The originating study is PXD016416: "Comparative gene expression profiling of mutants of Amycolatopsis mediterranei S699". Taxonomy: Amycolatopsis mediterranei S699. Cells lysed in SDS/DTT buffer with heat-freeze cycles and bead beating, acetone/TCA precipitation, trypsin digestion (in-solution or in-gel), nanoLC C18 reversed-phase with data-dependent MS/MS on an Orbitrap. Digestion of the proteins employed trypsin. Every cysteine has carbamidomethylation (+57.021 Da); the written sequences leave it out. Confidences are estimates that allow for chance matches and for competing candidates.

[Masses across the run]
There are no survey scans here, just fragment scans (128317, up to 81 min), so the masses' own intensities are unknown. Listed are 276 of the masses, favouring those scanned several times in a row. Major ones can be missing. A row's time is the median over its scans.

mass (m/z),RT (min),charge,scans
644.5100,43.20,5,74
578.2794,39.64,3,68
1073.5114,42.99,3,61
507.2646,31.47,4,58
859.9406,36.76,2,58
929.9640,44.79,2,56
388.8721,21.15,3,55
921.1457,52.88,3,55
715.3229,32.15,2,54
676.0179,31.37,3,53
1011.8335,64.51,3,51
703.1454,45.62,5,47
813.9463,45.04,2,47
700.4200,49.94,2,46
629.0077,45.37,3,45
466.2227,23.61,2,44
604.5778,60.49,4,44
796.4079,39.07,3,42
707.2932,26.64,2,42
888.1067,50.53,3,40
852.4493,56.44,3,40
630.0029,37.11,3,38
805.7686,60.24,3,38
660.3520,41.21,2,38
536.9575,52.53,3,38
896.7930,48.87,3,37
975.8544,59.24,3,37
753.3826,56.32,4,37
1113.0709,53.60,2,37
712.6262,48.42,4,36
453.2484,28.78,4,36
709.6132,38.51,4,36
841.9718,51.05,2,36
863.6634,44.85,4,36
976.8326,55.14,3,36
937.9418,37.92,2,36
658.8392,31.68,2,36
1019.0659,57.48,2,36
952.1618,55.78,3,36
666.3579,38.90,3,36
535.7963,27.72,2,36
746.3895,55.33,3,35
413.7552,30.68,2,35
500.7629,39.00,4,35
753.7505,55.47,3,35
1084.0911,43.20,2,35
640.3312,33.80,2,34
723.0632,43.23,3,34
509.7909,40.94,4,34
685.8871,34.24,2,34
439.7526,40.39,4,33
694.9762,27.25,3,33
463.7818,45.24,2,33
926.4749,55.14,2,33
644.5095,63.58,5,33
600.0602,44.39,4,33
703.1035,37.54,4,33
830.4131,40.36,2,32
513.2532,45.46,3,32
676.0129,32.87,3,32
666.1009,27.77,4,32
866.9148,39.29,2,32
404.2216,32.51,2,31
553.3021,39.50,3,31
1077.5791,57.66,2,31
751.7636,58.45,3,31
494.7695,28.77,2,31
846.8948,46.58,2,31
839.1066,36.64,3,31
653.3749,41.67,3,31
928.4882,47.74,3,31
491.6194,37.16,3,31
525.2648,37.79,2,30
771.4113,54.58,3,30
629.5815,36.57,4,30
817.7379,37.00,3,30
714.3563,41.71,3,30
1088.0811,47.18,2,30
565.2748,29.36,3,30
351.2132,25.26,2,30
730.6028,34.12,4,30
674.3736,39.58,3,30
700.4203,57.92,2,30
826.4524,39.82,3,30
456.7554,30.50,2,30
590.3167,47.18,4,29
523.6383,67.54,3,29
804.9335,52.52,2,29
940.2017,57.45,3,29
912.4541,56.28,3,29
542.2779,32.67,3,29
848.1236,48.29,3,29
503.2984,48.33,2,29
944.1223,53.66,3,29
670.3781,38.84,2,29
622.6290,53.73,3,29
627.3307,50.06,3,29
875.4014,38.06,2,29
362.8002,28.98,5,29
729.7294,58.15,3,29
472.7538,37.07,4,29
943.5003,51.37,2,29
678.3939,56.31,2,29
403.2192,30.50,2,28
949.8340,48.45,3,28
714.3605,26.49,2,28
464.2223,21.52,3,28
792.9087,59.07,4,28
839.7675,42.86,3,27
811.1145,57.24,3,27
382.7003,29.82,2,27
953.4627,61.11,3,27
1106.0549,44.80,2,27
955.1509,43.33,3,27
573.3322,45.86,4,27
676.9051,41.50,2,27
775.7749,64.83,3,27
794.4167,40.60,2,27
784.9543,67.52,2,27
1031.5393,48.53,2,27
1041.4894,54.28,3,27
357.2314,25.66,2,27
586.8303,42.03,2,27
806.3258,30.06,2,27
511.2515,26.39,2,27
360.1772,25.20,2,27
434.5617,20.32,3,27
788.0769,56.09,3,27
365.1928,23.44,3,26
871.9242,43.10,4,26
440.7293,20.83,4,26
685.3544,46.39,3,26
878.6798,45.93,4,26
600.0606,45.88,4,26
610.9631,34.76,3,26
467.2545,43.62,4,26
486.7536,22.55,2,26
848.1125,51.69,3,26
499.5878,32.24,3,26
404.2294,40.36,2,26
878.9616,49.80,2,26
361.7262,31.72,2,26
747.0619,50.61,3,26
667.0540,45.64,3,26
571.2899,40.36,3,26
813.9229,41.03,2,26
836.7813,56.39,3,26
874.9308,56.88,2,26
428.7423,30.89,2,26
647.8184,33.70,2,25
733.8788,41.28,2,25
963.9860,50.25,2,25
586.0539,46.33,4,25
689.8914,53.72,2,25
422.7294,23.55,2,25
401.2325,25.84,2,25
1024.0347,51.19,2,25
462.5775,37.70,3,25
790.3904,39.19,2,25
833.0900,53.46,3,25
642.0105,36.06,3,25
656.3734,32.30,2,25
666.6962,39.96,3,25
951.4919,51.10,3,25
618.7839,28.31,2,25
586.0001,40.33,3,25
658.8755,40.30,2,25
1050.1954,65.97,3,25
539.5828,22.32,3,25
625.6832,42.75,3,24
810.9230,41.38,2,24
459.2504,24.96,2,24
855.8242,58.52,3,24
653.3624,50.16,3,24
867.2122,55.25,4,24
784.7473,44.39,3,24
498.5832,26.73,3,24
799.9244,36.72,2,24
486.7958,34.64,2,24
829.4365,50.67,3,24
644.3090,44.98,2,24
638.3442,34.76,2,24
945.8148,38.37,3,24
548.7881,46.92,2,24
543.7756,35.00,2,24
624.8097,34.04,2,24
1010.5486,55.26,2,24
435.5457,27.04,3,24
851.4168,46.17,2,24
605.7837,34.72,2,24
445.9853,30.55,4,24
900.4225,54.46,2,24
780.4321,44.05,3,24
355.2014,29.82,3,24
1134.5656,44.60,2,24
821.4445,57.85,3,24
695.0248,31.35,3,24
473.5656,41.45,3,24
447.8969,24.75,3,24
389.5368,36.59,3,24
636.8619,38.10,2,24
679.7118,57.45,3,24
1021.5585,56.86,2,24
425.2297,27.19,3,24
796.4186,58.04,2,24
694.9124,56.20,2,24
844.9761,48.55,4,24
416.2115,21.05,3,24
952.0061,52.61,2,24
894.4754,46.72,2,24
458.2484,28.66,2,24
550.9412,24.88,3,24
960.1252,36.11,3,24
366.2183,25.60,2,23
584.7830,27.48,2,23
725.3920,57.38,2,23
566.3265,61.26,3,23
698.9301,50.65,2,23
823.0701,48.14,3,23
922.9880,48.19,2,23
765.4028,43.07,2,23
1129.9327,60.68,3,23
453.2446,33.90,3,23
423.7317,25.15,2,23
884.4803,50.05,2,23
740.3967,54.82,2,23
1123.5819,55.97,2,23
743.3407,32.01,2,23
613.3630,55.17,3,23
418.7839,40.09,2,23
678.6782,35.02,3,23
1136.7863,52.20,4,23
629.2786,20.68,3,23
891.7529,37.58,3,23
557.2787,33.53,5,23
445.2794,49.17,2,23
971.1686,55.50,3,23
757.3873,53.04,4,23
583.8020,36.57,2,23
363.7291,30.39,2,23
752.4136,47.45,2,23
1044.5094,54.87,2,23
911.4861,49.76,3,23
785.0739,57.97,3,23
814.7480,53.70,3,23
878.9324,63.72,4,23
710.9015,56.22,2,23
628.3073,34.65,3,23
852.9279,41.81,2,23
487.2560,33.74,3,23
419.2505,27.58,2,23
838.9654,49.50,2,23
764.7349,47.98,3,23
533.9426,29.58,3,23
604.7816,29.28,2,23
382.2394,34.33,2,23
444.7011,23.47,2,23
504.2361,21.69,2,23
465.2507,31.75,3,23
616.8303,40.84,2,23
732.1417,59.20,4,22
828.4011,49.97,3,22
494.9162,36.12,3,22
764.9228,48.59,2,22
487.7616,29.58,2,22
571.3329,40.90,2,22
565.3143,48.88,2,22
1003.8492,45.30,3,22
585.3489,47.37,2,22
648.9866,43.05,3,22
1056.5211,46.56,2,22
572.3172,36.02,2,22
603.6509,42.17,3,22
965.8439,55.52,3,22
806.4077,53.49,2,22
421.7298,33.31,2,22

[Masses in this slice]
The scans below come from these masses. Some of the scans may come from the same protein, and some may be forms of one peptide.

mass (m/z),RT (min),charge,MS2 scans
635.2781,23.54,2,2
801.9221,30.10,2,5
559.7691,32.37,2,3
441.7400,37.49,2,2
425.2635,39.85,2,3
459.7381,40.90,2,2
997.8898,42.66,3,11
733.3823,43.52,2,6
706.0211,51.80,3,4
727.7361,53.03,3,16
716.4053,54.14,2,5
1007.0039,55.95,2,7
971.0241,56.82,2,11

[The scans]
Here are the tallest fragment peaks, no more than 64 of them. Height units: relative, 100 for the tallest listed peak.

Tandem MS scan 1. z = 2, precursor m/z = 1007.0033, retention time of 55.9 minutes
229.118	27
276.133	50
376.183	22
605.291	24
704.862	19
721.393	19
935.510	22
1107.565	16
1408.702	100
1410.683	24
Annotated peaks: 721.39 y6 | 935.51 y8 +TI | 1107.57 y10 +GD | 1408.70 y13 +PGF | 704.86 y13^2 | 229.12 b2 +DL | 376.18 b3 +F | 605.29 b5 +QT | 276.13 int(FQ)
Candidate: DLFQTPGFGDTIDFAQIK, fairly high, 90%

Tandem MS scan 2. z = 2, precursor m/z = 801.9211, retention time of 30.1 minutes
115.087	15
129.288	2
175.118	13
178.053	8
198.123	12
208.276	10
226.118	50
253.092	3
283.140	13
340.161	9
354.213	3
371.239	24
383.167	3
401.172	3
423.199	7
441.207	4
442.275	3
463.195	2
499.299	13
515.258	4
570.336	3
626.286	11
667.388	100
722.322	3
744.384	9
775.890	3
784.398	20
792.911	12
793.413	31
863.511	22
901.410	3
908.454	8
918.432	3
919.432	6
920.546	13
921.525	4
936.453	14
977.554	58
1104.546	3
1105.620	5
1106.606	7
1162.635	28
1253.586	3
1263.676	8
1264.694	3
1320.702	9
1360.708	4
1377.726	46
Annotated peaks: 175.12 y1 +R | 371.24 y3 +PV | 442.28 y4 +A | 499.30 y5 +G | 570.34 y6 +A | 667.39 y7 +P | 863.51 y9 +PV | 977.55 y11 +GG | 1105.62 y12 +Q | 1162.64 y13 +G | 1263.68 y14 +T | 1320.70 y15 +G | 1377.73 y16 +G | 226.12 b2 +PQ | 283.14 b3 +G | 340.16 b4 +G | 441.21 b5 +T | 626.29 b7 +GQ | 936.45 b11 | 1104.55 b13 +PA | 354.21 y3-NH3 | 1360.71 y16-NH3 | 744.38 y17-H2O^2 | 423.20 b5-H2O | 722.32 b9-H2O | 918.43 b11-H2O | 919.43 b11-NH3 | 198.12 a2 | 908.45 a11 | 792.91 precursor-H2O^2 | 793.41 precursor-NH3^2
Candidate: PQGGTGQGGPVPAGAPVR, high, 99%

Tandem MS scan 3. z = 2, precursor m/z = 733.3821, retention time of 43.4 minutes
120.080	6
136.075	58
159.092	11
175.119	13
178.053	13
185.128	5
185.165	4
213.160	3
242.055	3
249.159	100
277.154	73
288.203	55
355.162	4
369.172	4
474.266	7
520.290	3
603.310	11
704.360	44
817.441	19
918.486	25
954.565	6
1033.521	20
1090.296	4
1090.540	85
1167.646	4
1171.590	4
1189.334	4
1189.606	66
Annotated peaks: 175.12 y1 +R | 288.20 y2 +I | 474.27 y4 +AD | 603.31 y5 +E | 704.36 y6 +T | 817.44 y7 +I | 918.49 y8 +T | 1033.52 y9 +D | 1090.54 y10 +G | 1189.61 y11 +V | 277.15 b2 +YL | 1171.59 y11-H2O | 249.16 a2 | 185.17 int(LV-CO) | 213.16 int(LV) | 136.08 imm(Y)
Candidate: YLVGDTITEADIR, high, 99%

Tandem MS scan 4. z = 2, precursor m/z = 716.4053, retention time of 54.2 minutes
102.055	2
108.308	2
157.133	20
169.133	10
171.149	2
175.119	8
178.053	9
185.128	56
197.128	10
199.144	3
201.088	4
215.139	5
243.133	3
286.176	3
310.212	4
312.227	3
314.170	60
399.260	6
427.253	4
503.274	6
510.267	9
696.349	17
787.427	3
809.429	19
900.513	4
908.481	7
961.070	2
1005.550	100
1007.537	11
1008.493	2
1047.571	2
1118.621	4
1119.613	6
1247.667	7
Annotated peaks: 175.12 y1 +R | 510.27 y4 +AYT | 696.35 y5 +W | 809.43 y6 +L | 1005.55 y8 +PV | 503.27 y8^2 | 1118.62 y9 +L | 1247.67 y10 +E | 185.13 b2 +LA | 314.17 b3 +E | 427.25 b4 +L | 157.13 a2 | 286.18 a3 | 399.26 a4 | 169.13 int(PV-CO) | 197.13 int(PV) | 201.09 int(AE) | 215.14 int(EL-CO) | 243.13 int(EL) | 310.21 int(LPV) | 102.06 imm(E)
Candidate: LAELPVLWAYTR, high, 99%

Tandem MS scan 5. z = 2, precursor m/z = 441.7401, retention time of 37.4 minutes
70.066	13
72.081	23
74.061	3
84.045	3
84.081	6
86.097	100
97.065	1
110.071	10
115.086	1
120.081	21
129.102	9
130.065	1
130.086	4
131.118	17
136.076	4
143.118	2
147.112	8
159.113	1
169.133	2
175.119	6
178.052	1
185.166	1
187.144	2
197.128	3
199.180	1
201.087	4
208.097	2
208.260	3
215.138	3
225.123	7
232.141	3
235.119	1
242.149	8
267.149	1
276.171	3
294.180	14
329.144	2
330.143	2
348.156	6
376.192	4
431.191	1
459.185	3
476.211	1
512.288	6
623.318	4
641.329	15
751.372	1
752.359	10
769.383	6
Annotated peaks: 147.11 y1 +K | 294.18 y2 +F | 512.29 y4 +AF | 641.33 y5 +E | 769.38 y6 +Q | 242.15 b2 +LQ | 129.10 y1-H2O | 130.09 y1-NH3 | 276.17 y2-H2O | 623.32 y5-H2O | 751.37 y6-H2O | 752.36 y6-NH3 | 376.19 y6-H2O^2 | 225.12 b2-NH3 | 201.09 int(EA) | 329.14 int(QEA) | 330.14 int(EAF-H2O) | 348.16 int(EAF) | 476.21 int(QEAF) | 84.05 imm(E-H2O) | 84.08 imm(K-NH3) | 86.10 imm(L/I) | 120.08 imm(F)
Candidate: LQEAFFK, high, 99%

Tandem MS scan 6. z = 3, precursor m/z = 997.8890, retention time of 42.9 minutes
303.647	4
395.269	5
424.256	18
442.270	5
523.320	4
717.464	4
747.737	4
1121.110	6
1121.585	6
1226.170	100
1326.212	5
Annotated peaks: 1121.11 y24^2 | 1226.17 y26^2 +PL | 1326.21 y28^2 +TV | 442.27 b4 | 424.26 b4-H2O | 523.32 b5-H2O
Candidate: VLQTVPLPQVSARPQGGTGQGGPVPAGAPVR, low, 60%

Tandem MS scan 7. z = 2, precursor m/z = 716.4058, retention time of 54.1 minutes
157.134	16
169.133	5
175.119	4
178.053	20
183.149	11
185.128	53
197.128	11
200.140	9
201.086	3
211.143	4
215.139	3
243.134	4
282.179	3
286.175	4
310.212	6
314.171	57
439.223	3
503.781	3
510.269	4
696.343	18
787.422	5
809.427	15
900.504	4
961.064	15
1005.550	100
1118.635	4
Same precursor as scan 4 and at about the same time. Shared peaks include that scan's b2, b3, y1, y4, y5, y6, y8 and y9.
Annotated peaks: 175.12 y1 +R | 510.27 y4 +AYT | 696.34 y5 +W | 809.43 y6 +L | 1005.55 y8 +PV | 1118.64 y9 +L | 185.13 b2 +LA | 314.17 b3 +E | 157.13 a2 | 286.18 a3 | 169.13 int(PV-CO) | 183.15 int(LP-CO) | 197.13 int(PV) | 201.09 int(AE) | 211.14 int(LP) | 215.14 int(EL-CO) | 243.13 int(EL) | 310.21 int(LPV)
Candidate: LAELPVLWAYTR, high, 99%

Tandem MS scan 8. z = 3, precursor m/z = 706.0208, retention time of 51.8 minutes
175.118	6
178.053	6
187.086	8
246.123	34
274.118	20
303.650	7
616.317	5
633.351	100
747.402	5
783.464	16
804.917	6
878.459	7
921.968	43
Annotated peaks: 175.12 y1 +R | 783.46 y7 | 633.35 y12^2 | 747.40 y14^2 +LD | 804.92 y15^2 +D | 878.46 y16^2 +F | 921.97 y17^2 +S | 274.12 b2 +SW | 246.12 a2
Candidate: SWSFDLDPGGRDPVLGIER, fairly high, 90%

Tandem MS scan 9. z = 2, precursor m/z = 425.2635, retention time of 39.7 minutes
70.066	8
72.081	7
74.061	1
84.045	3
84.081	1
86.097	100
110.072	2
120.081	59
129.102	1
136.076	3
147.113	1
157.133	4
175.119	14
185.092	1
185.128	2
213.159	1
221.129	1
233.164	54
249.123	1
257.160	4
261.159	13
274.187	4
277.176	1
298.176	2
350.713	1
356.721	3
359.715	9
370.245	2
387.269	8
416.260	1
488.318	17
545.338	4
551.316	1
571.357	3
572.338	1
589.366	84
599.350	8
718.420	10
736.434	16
Annotated peaks: 175.12 y1 +R | 274.19 y2 +V | 387.27 y3 +L | 488.32 y4 +T | 589.37 y5 +T | 736.43 y6 +F | 261.16 b2 +LF | 257.16 y2-NH3 | 370.25 y3-NH3 | 571.36 y5-H2O | 572.34 y5-NH3 | 718.42 y6-H2O | 359.72 y6-H2O^2 | 233.16 a2 | 416.26 precursor-H2O^2 | 213.16 int(LV) | 221.13 int(FT-CO) | 249.12 int(FT) | 72.08 imm(V) | 74.06 imm(T) | 86.10 imm(L/I) | 120.08 imm(F)
Candidate: LFTTLVR, high, 99%

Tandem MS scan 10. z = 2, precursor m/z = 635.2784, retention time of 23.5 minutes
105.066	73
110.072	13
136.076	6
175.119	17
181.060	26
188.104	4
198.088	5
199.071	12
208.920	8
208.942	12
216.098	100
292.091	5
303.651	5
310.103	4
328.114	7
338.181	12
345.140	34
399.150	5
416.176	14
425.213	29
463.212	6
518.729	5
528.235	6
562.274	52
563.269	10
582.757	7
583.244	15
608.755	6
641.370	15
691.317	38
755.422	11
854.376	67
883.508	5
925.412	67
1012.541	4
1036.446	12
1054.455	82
Annotated peaks: 175.12 y1 +R | 338.18 y2 +Y | 425.21 y3 +S | 562.27 y4 +H | 691.32 y5 +E | 854.38 y6 +Y | 925.41 y7 +A | 463.21 y7^2 | 1054.46 y8 +E | 216.10 b2 +SQ | 345.14 b3 +E | 416.18 b4 +A | 1036.45 y8-H2O | 518.73 y8-H2O^2 | 582.76 y9-H2O^2 | 583.24 y9-NH3^2 | 198.09 b2-H2O | 199.07 b2-NH3 | 328.11 b3-NH3 | 399.15 b4-NH3 | 188.10 a2 | 110.07 imm(H) | 136.08 imm(Y)
Candidate: SQEAYEHSYR, high, 99%

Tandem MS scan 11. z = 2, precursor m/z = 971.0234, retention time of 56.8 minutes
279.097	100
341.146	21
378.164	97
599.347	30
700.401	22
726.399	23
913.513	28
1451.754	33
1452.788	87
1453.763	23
Annotated peaks: 599.35 y5 | 913.51 y16^2 | 279.10 b2 +DY | 378.16 b3 +V | 341.15 int(PQD)
Candidate: DYVLPQDVVDVVPDVLR, fairly high, 90%

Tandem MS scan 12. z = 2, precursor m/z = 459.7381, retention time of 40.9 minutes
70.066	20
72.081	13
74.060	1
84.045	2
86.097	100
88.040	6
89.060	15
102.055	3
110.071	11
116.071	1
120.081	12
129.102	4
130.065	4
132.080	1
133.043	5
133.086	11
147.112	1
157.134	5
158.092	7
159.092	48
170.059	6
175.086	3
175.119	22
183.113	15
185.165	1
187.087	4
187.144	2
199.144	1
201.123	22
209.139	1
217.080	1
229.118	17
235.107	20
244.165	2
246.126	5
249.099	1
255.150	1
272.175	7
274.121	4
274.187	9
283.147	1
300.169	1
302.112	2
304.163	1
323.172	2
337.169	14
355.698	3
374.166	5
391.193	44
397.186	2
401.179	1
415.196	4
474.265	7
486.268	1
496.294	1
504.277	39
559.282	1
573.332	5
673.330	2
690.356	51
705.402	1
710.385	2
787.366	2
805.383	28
Annotated peaks: 175.12 y1 +R | 304.16 y2 +E | 391.19 y3 +S | 504.28 y4 +L | 690.36 y5 +W | 805.38 y6 +D | 229.12 b2 +LD | 415.20 b3 +W | 158.09 y1-NH3 | 374.17 y3-NH3 | 486.27 y4-H2O | 673.33 y5-NH3 | 337.17 y5-NH3^2 | 787.37 y6-H2O | 397.19 b3-H2O | 201.12 a2 | 217.08 int(SE) | 272.18 int(WL-CO) | 274.12 int(DW-CO) | 300.17 int(WL) | 302.11 int(DW) | 84.05 imm(E-H2O) | 86.10 imm(L/I) | 88.04 imm(D) | 102.06 imm(E) | 159.09 imm(W)
Candidate: LDWLSER, high, 99%

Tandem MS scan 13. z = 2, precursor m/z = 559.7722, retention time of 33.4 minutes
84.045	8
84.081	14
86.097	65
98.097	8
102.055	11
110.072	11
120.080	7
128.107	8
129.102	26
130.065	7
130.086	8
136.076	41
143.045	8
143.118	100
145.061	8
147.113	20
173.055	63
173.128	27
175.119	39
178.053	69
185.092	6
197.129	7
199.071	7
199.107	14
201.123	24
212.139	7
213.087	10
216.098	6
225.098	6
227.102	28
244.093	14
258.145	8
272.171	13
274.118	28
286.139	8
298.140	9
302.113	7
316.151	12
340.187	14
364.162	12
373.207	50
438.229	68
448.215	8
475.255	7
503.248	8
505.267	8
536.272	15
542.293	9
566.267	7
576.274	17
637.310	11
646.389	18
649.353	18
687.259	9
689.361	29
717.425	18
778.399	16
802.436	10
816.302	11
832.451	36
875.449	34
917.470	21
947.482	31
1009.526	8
Annotated peaks: 147.11 y1 +K | 373.21 y3 +PE | 536.27 y4 +Y | 649.35 y5 +L | 778.40 y6 +E | 875.45 y7 +P | 438.23 y7^2 | 173.06 b2 +DG | 244.09 b3 +A | 129.10 y1-H2O | 130.09 y1-NH3 | 258.15 y2-H2O | 145.06 a2 | 216.10 a3 | 298.14 int(APE) | 340.19 int(PEL) | 503.25 int(PELY) | 84.05 imm(E-H2O) | 84.08 imm(K-NH3) | 86.10 imm(L/I) | 102.06 imm(E) | 136.08 imm(Y)
Candidate: DGAPELYPEK, high, 99%
Likely interfering peptide: VTDILQESGR/2 at m/z 559.30, with 175.12 y1 | 201.12 b2 | 316.15 b3 | 448.22 y4 | 576.27 y5 | 689.36 y6 | 802.44 y7 | 917.47 y8

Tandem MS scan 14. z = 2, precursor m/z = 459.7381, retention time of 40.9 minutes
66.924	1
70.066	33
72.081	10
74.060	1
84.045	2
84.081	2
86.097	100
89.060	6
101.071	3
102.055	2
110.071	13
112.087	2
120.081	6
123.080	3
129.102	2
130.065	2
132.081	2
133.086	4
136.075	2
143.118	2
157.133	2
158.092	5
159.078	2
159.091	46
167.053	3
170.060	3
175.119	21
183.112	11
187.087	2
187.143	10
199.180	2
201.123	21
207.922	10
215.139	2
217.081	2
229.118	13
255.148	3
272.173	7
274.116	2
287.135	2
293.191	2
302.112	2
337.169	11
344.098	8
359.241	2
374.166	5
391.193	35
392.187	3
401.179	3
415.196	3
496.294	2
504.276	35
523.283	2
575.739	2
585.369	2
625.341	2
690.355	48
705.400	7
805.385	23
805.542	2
The same precursor as scan 12 and at about the same time. Shared peaks include that scan's b2, b3, y1, y3, y4, y5 and y6.
Annotated peaks: 175.12 y1 +R | 391.19 y3 +SE | 504.28 y4 +L | 690.36 y5 +W | 805.39 y6 +D | 229.12 b2 +LD | 415.20 b3 +W | 158.09 y1-NH3 | 287.14 y2-NH3 | 374.17 y3-NH3 | 337.17 y5-NH3^2 | 201.12 a2 | 217.08 int(SE) | 274.12 int(DW-CO) | 302.11 int(DW) | 84.05 imm(E-H2O) | 86.10 imm(L/I) | 102.06 imm(E) | 112.09 imm(R-NH3) | 159.09 imm(W)
Candidate: LDWLSER, high, 99%

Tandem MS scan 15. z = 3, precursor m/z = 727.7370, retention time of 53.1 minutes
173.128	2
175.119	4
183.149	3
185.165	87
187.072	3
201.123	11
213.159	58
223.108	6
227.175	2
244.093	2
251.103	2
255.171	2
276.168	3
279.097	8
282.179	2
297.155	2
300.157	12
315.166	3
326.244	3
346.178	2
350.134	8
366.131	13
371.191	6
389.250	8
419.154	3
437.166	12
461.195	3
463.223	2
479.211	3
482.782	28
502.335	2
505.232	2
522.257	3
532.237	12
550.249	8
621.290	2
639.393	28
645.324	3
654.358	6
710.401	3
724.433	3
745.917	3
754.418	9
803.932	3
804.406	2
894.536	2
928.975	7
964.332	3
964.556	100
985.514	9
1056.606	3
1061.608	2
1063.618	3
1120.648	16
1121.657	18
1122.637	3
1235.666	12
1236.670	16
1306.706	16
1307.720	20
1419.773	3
Annotated peaks: 175.12 y1 +R | 276.17 y2 +T | 389.25 y3 +I | 502.34 y4 +I | 639.39 y5 +H | 754.42 y6 +D | 964.56 y8 +PI | 482.78 y8^2 | 1063.62 y9 +V | 1120.65 y10 +G | 1235.67 y11 +D | 1306.71 y12 +A | 710.40 y13^2 +L | 745.92 y14^2 +A | 213.16 b2 +LV | 326.24 b3 +L | 185.17 a2 | 173.13 int(LS-CO) | 187.07 int(DA) | 201.12 int(LS) | 223.11 int(SY-CO) | 227.18 int(II) | 244.09 int(ADG) | 251.10 int(SY) | 279.10 int(YD) | 300.16 int(DAL) | 350.13 int(YDA) | 366.13 int(SYD) | 371.19 int(DALA) | 437.17 int(SYDA) | 479.21 int(LSYD) | 1121.66 y10 iso1 | 1236.67 y11 iso1 | 1307.72 y12 iso1
Candidate: LVLSYDALADGVPIDHIITR, high, 99%

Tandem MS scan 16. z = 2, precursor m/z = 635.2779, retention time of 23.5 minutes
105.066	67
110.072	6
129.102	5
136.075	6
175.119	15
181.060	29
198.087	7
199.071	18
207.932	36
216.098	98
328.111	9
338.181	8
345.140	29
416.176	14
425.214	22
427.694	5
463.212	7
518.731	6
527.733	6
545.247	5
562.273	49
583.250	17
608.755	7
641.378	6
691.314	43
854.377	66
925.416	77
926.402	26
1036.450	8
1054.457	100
Same precursor as scan 10 and at about the same time. Shared peaks include that scan's y2, y3, y4, y5, y6, y7, y7^2 and y8.
Annotated peaks: 175.12 y1 +R | 338.18 y2 +Y | 425.21 y3 +S | 562.27 y4 +H | 691.31 y5 +E | 854.38 y6 +Y | 427.69 y6^2 | 925.42 y7 +A | 463.21 y7^2 | 1054.46 y8 +E | 527.73 y8^2 | 216.10 b2 +SQ | 345.14 b3 +E | 416.18 b4 +A | 545.25 y4-NH3 | 1036.45 y8-H2O | 518.73 y8-H2O^2 | 583.25 y9-NH3^2 | 198.09 b2-H2O | 199.07 b2-NH3 | 328.11 b3-NH3 | 110.07 imm(H) | 136.08 imm(Y)
Candidate: SQEAYEHSYR, high, 99%

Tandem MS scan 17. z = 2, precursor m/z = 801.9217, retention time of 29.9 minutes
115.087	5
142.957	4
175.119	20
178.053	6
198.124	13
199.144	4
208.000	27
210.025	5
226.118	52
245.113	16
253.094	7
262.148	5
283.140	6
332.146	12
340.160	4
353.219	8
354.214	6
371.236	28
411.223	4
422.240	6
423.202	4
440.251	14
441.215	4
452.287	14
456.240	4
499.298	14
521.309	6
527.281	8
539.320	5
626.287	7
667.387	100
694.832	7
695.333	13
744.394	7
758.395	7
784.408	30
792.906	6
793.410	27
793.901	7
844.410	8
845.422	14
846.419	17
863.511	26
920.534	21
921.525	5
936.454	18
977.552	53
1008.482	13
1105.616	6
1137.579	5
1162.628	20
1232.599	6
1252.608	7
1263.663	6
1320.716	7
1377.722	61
Same precursor as scan 2 and at about the same time. Recurring here: that scan's y7, y9, y11, y12, y13, y14, y15 and y16.
Annotated peaks: 175.12 y1 +R | 371.24 y3 +PV | 499.30 y5 +GA | 667.39 y7 +PA | 863.51 y9 +PV | 920.53 y10 +G | 977.55 y11 +G | 1105.62 y12 +Q | 1162.63 y13 +G | 1263.66 y14 +T | 1320.72 y15 +G | 1377.72 y16 +G | 226.12 b2 +PQ | 283.14 b3 +G | 340.16 b4 +G | 441.22 b5 +T | 626.29 b7 +GQ | 936.45 b11 | 1232.60 b15 | 354.21 y3-NH3 | 744.39 y17-H2O^2 | 423.20 b5-H2O | 198.12 a2 | 792.91 precursor-H2O^2 | 793.41 precursor-NH3^2 | 422.24 int(PVPAG)
Candidate: PQGGTGQGGPVPAGAPVR, high, 99%

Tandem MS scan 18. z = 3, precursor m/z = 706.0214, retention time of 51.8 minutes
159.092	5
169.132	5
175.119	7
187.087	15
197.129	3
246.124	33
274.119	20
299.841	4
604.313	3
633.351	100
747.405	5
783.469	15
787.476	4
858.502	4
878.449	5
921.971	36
Same precursor as scan 8 and at about the same time. Recurring here: that scan's b2, y1, y7, y12^2, y14^2, y16^2 and y17^2.
Annotated peaks: 175.12 y1 +R | 783.47 y7 | 633.35 y12^2 | 747.41 y14^2 +LD | 878.45 y16^2 +FD | 921.97 y17^2 +S | 274.12 b2 +SW | 246.12 a2 | 169.13 int(PV-CO) | 197.13 int(PV) | 159.09 imm(W)
Candidate: SWSFDLDPGGRDPVLGIER, fairly high, 90%

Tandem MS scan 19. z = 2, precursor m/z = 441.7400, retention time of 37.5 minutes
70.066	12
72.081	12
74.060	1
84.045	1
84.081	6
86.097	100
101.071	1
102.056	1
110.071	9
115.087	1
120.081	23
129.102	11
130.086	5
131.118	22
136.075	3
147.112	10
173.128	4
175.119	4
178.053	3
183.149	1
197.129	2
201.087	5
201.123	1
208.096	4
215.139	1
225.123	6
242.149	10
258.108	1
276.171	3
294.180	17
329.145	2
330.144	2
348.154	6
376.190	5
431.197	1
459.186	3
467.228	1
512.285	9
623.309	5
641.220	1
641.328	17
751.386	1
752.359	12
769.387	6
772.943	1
Same precursor as scan 5 and at about the same time. Shared peaks include that scan's b2, y1, y2, y4, y5 and y6.
Annotated peaks: 147.11 y1 +K | 294.18 y2 +F | 512.29 y4 +AF | 641.33 y5 +E | 769.39 y6 +Q | 242.15 b2 +LQ | 129.10 y1-H2O | 130.09 y1-NH3 | 276.17 y2-H2O | 752.36 y6-NH3 | 376.19 y6-H2O^2 | 225.12 b2-NH3 | 201.09 int(EA) | 258.11 int(QE) | 329.15 int(QEA) | 330.14 int(EAF-H2O) | 348.15 int(EAF) | 84.05 imm(E-H2O) | 84.08 imm(K-NH3) | 86.10 imm(L/I) | 101.07 imm(Q) | 102.06 imm(E) | 120.08 imm(F)
Candidate: LQEAFFK, high, 99%

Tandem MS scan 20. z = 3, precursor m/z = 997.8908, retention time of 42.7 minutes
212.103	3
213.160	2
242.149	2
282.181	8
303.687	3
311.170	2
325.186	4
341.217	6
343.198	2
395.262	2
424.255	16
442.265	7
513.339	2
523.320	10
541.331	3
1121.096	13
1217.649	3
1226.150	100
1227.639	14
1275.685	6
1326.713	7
Annotated peaks: 1121.10 y24^2 | 1226.15 y26^2 +PL | 213.16 b2 +VL | 341.22 b3 +Q | 442.27 b4 +T | 541.33 b5 +V | 1275.69 b27^2 | 1217.65 y26-NH3^2 | 424.26 b4-H2O | 523.32 b5-H2O | 513.34 a5 | 212.10 int(GGP) | 242.15 int(LQ) | 311.17 int(GGPV) | 325.19 int(PQV) | 343.20 int(LQT)
Candidate: VLQTVPLPQVSARPQGGTGQGGPVPAGAPVR, low, 60%

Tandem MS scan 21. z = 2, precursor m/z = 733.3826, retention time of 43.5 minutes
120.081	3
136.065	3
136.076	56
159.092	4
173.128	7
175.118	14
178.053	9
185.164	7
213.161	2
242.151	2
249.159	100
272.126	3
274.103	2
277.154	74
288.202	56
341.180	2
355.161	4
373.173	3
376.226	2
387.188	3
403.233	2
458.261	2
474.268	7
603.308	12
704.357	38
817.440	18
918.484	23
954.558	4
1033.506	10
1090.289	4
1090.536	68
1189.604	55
Same precursor as scan 3 and at about the same time. Recurring here: that scan's y4, y5, y6, y7, y8, y9, y10 and y11.
Annotated peaks: 175.12 y1 +R | 288.20 y2 +I | 403.23 y3 +D | 474.27 y4 +A | 603.31 y5 +E | 704.36 y6 +T | 817.44 y7 +I | 918.48 y8 +T | 1033.51 y9 +D | 1090.54 y10 +G | 1189.60 y11 +V | 277.15 b2 +YL | 376.23 b3 +V | 249.16 a2 | 185.16 int(LV-CO) | 213.16 int(LV) | 272.13 int(VGD) | 274.10 int(GDT) | 373.17 int(VGDT) | 387.19 int(GDTI) | 136.08 imm(Y)
Candidate: YLVGDTITEADIR, high, 99%

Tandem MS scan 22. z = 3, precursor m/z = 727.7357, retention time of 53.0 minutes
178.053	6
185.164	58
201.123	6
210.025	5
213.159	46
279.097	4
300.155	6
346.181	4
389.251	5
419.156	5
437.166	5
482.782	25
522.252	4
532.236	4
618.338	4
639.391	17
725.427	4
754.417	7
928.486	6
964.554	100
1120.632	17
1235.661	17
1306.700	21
Same precursor as scan 15 and at about the same time. Recurring here: scan 15's y3, y5, y6, y8, y8^2, y10, y11 and y12.
Annotated peaks: 389.25 y3 +ITR | 639.39 y5 +HI | 754.42 y6 +D | 964.55 y8 +PI | 482.78 y8^2 | 1120.63 y10 +GV | 1235.66 y11 +D | 618.34 y11^2 | 1306.70 y12 +A | 928.49 y17^2 | 213.16 b2 +LV | 185.16 a2 | 201.12 int(LS) | 279.10 int(YD) | 300.16 int(DAL) | 437.17 int(SYDA)
Candidate: LVLSYDALADGVPIDHIITR, fairly high, 90%

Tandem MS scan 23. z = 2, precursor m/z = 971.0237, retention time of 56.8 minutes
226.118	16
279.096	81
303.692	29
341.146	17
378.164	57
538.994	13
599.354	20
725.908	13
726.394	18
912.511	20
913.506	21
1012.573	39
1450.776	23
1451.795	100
The same precursor as scan 11 and at about the same time. The peaks in common include that scan's b2, b3, y5 and y16^2.
Annotated peaks: 599.35 y5 | 912.51 y8 +DVV | 1450.78 y13 | 725.91 y13^2 | 913.51 y16^2 +YVL | 279.10 b2 +DY | 378.16 b3 +V | 226.12 int(PQ) | 341.15 int(PQD)
Candidate: DYVLPQDVVDVVPDVLR, fairly high, 90%

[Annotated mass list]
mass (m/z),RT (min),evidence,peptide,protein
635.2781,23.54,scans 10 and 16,SQEAYEHSYR,Glutathione S-transferase (A0A9R0U9Q5)
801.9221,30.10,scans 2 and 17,PQGGTGQGGPVPAGAPVR,MoxR-like ATPase (A0A9R0NZL5)
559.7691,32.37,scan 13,DGAPELYPEK,Glutathione S-transferase (A0A9R0U9Q5)
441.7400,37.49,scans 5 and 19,LQEAFFK,Glutathione S-transferase (A0A9R0U9Q5)
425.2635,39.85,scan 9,LFTTLVR,Glutathione S-transferase (A0A9R0U9Q5)
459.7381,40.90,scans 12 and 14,LDWLSER,Glutathione S-transferase (A0A9R0U9Q5)
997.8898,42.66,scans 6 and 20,VLQTVPLPQVSARPQGGTGQGGPVPAGAPVR (uncertain),"MoxR-like ATPase (A0A9R0NZL5), if the peptide is right"
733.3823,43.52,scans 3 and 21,YLVGDTITEADIR,Glutathione S-transferase (A0A9R0U9Q5)
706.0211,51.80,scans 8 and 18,SWSFDLDPGGRDPVLGIER,Glutathione S-transferase (A0A9R0U9Q5)
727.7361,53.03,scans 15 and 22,LVLSYDALADGVPIDHIITR,MoxR-like ATPase (A0A9R0NZL5)
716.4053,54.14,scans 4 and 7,LAELPVLWAYTR,Glutathione S-transferase (A0A9R0U9Q5)
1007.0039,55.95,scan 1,DLFQTPGFGDTIDFAQIK,Glutathione S-transferase (A0A9R0U9Q5)
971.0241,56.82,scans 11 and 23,DYVLPQDVVDVVPDVLR,MoxR-like ATPase (A0A9R0NZL5)

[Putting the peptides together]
- Scans 1, 3, 4, 5, 7, 8, 9, 10, 12, 13, 14, 16, 18, 19 and 21: 9 peptides of Glutathione S-transferase (RAM_22090, A0A9R0U9Q5). These scans cover residues 73-98, 142-151, 179-188, 194-200, 206-225 and 241-270 of its 327 residues.
- Scans 2, 11, 15, 17, 22 and 23: 3 peptides of MoxR-like ATPase (RAM_25205, A0A9R0NZL5). These scans cover residues 288-304, 307-326 and 340-357 of its 357 residues. Scans 6 and 20 may belong here too.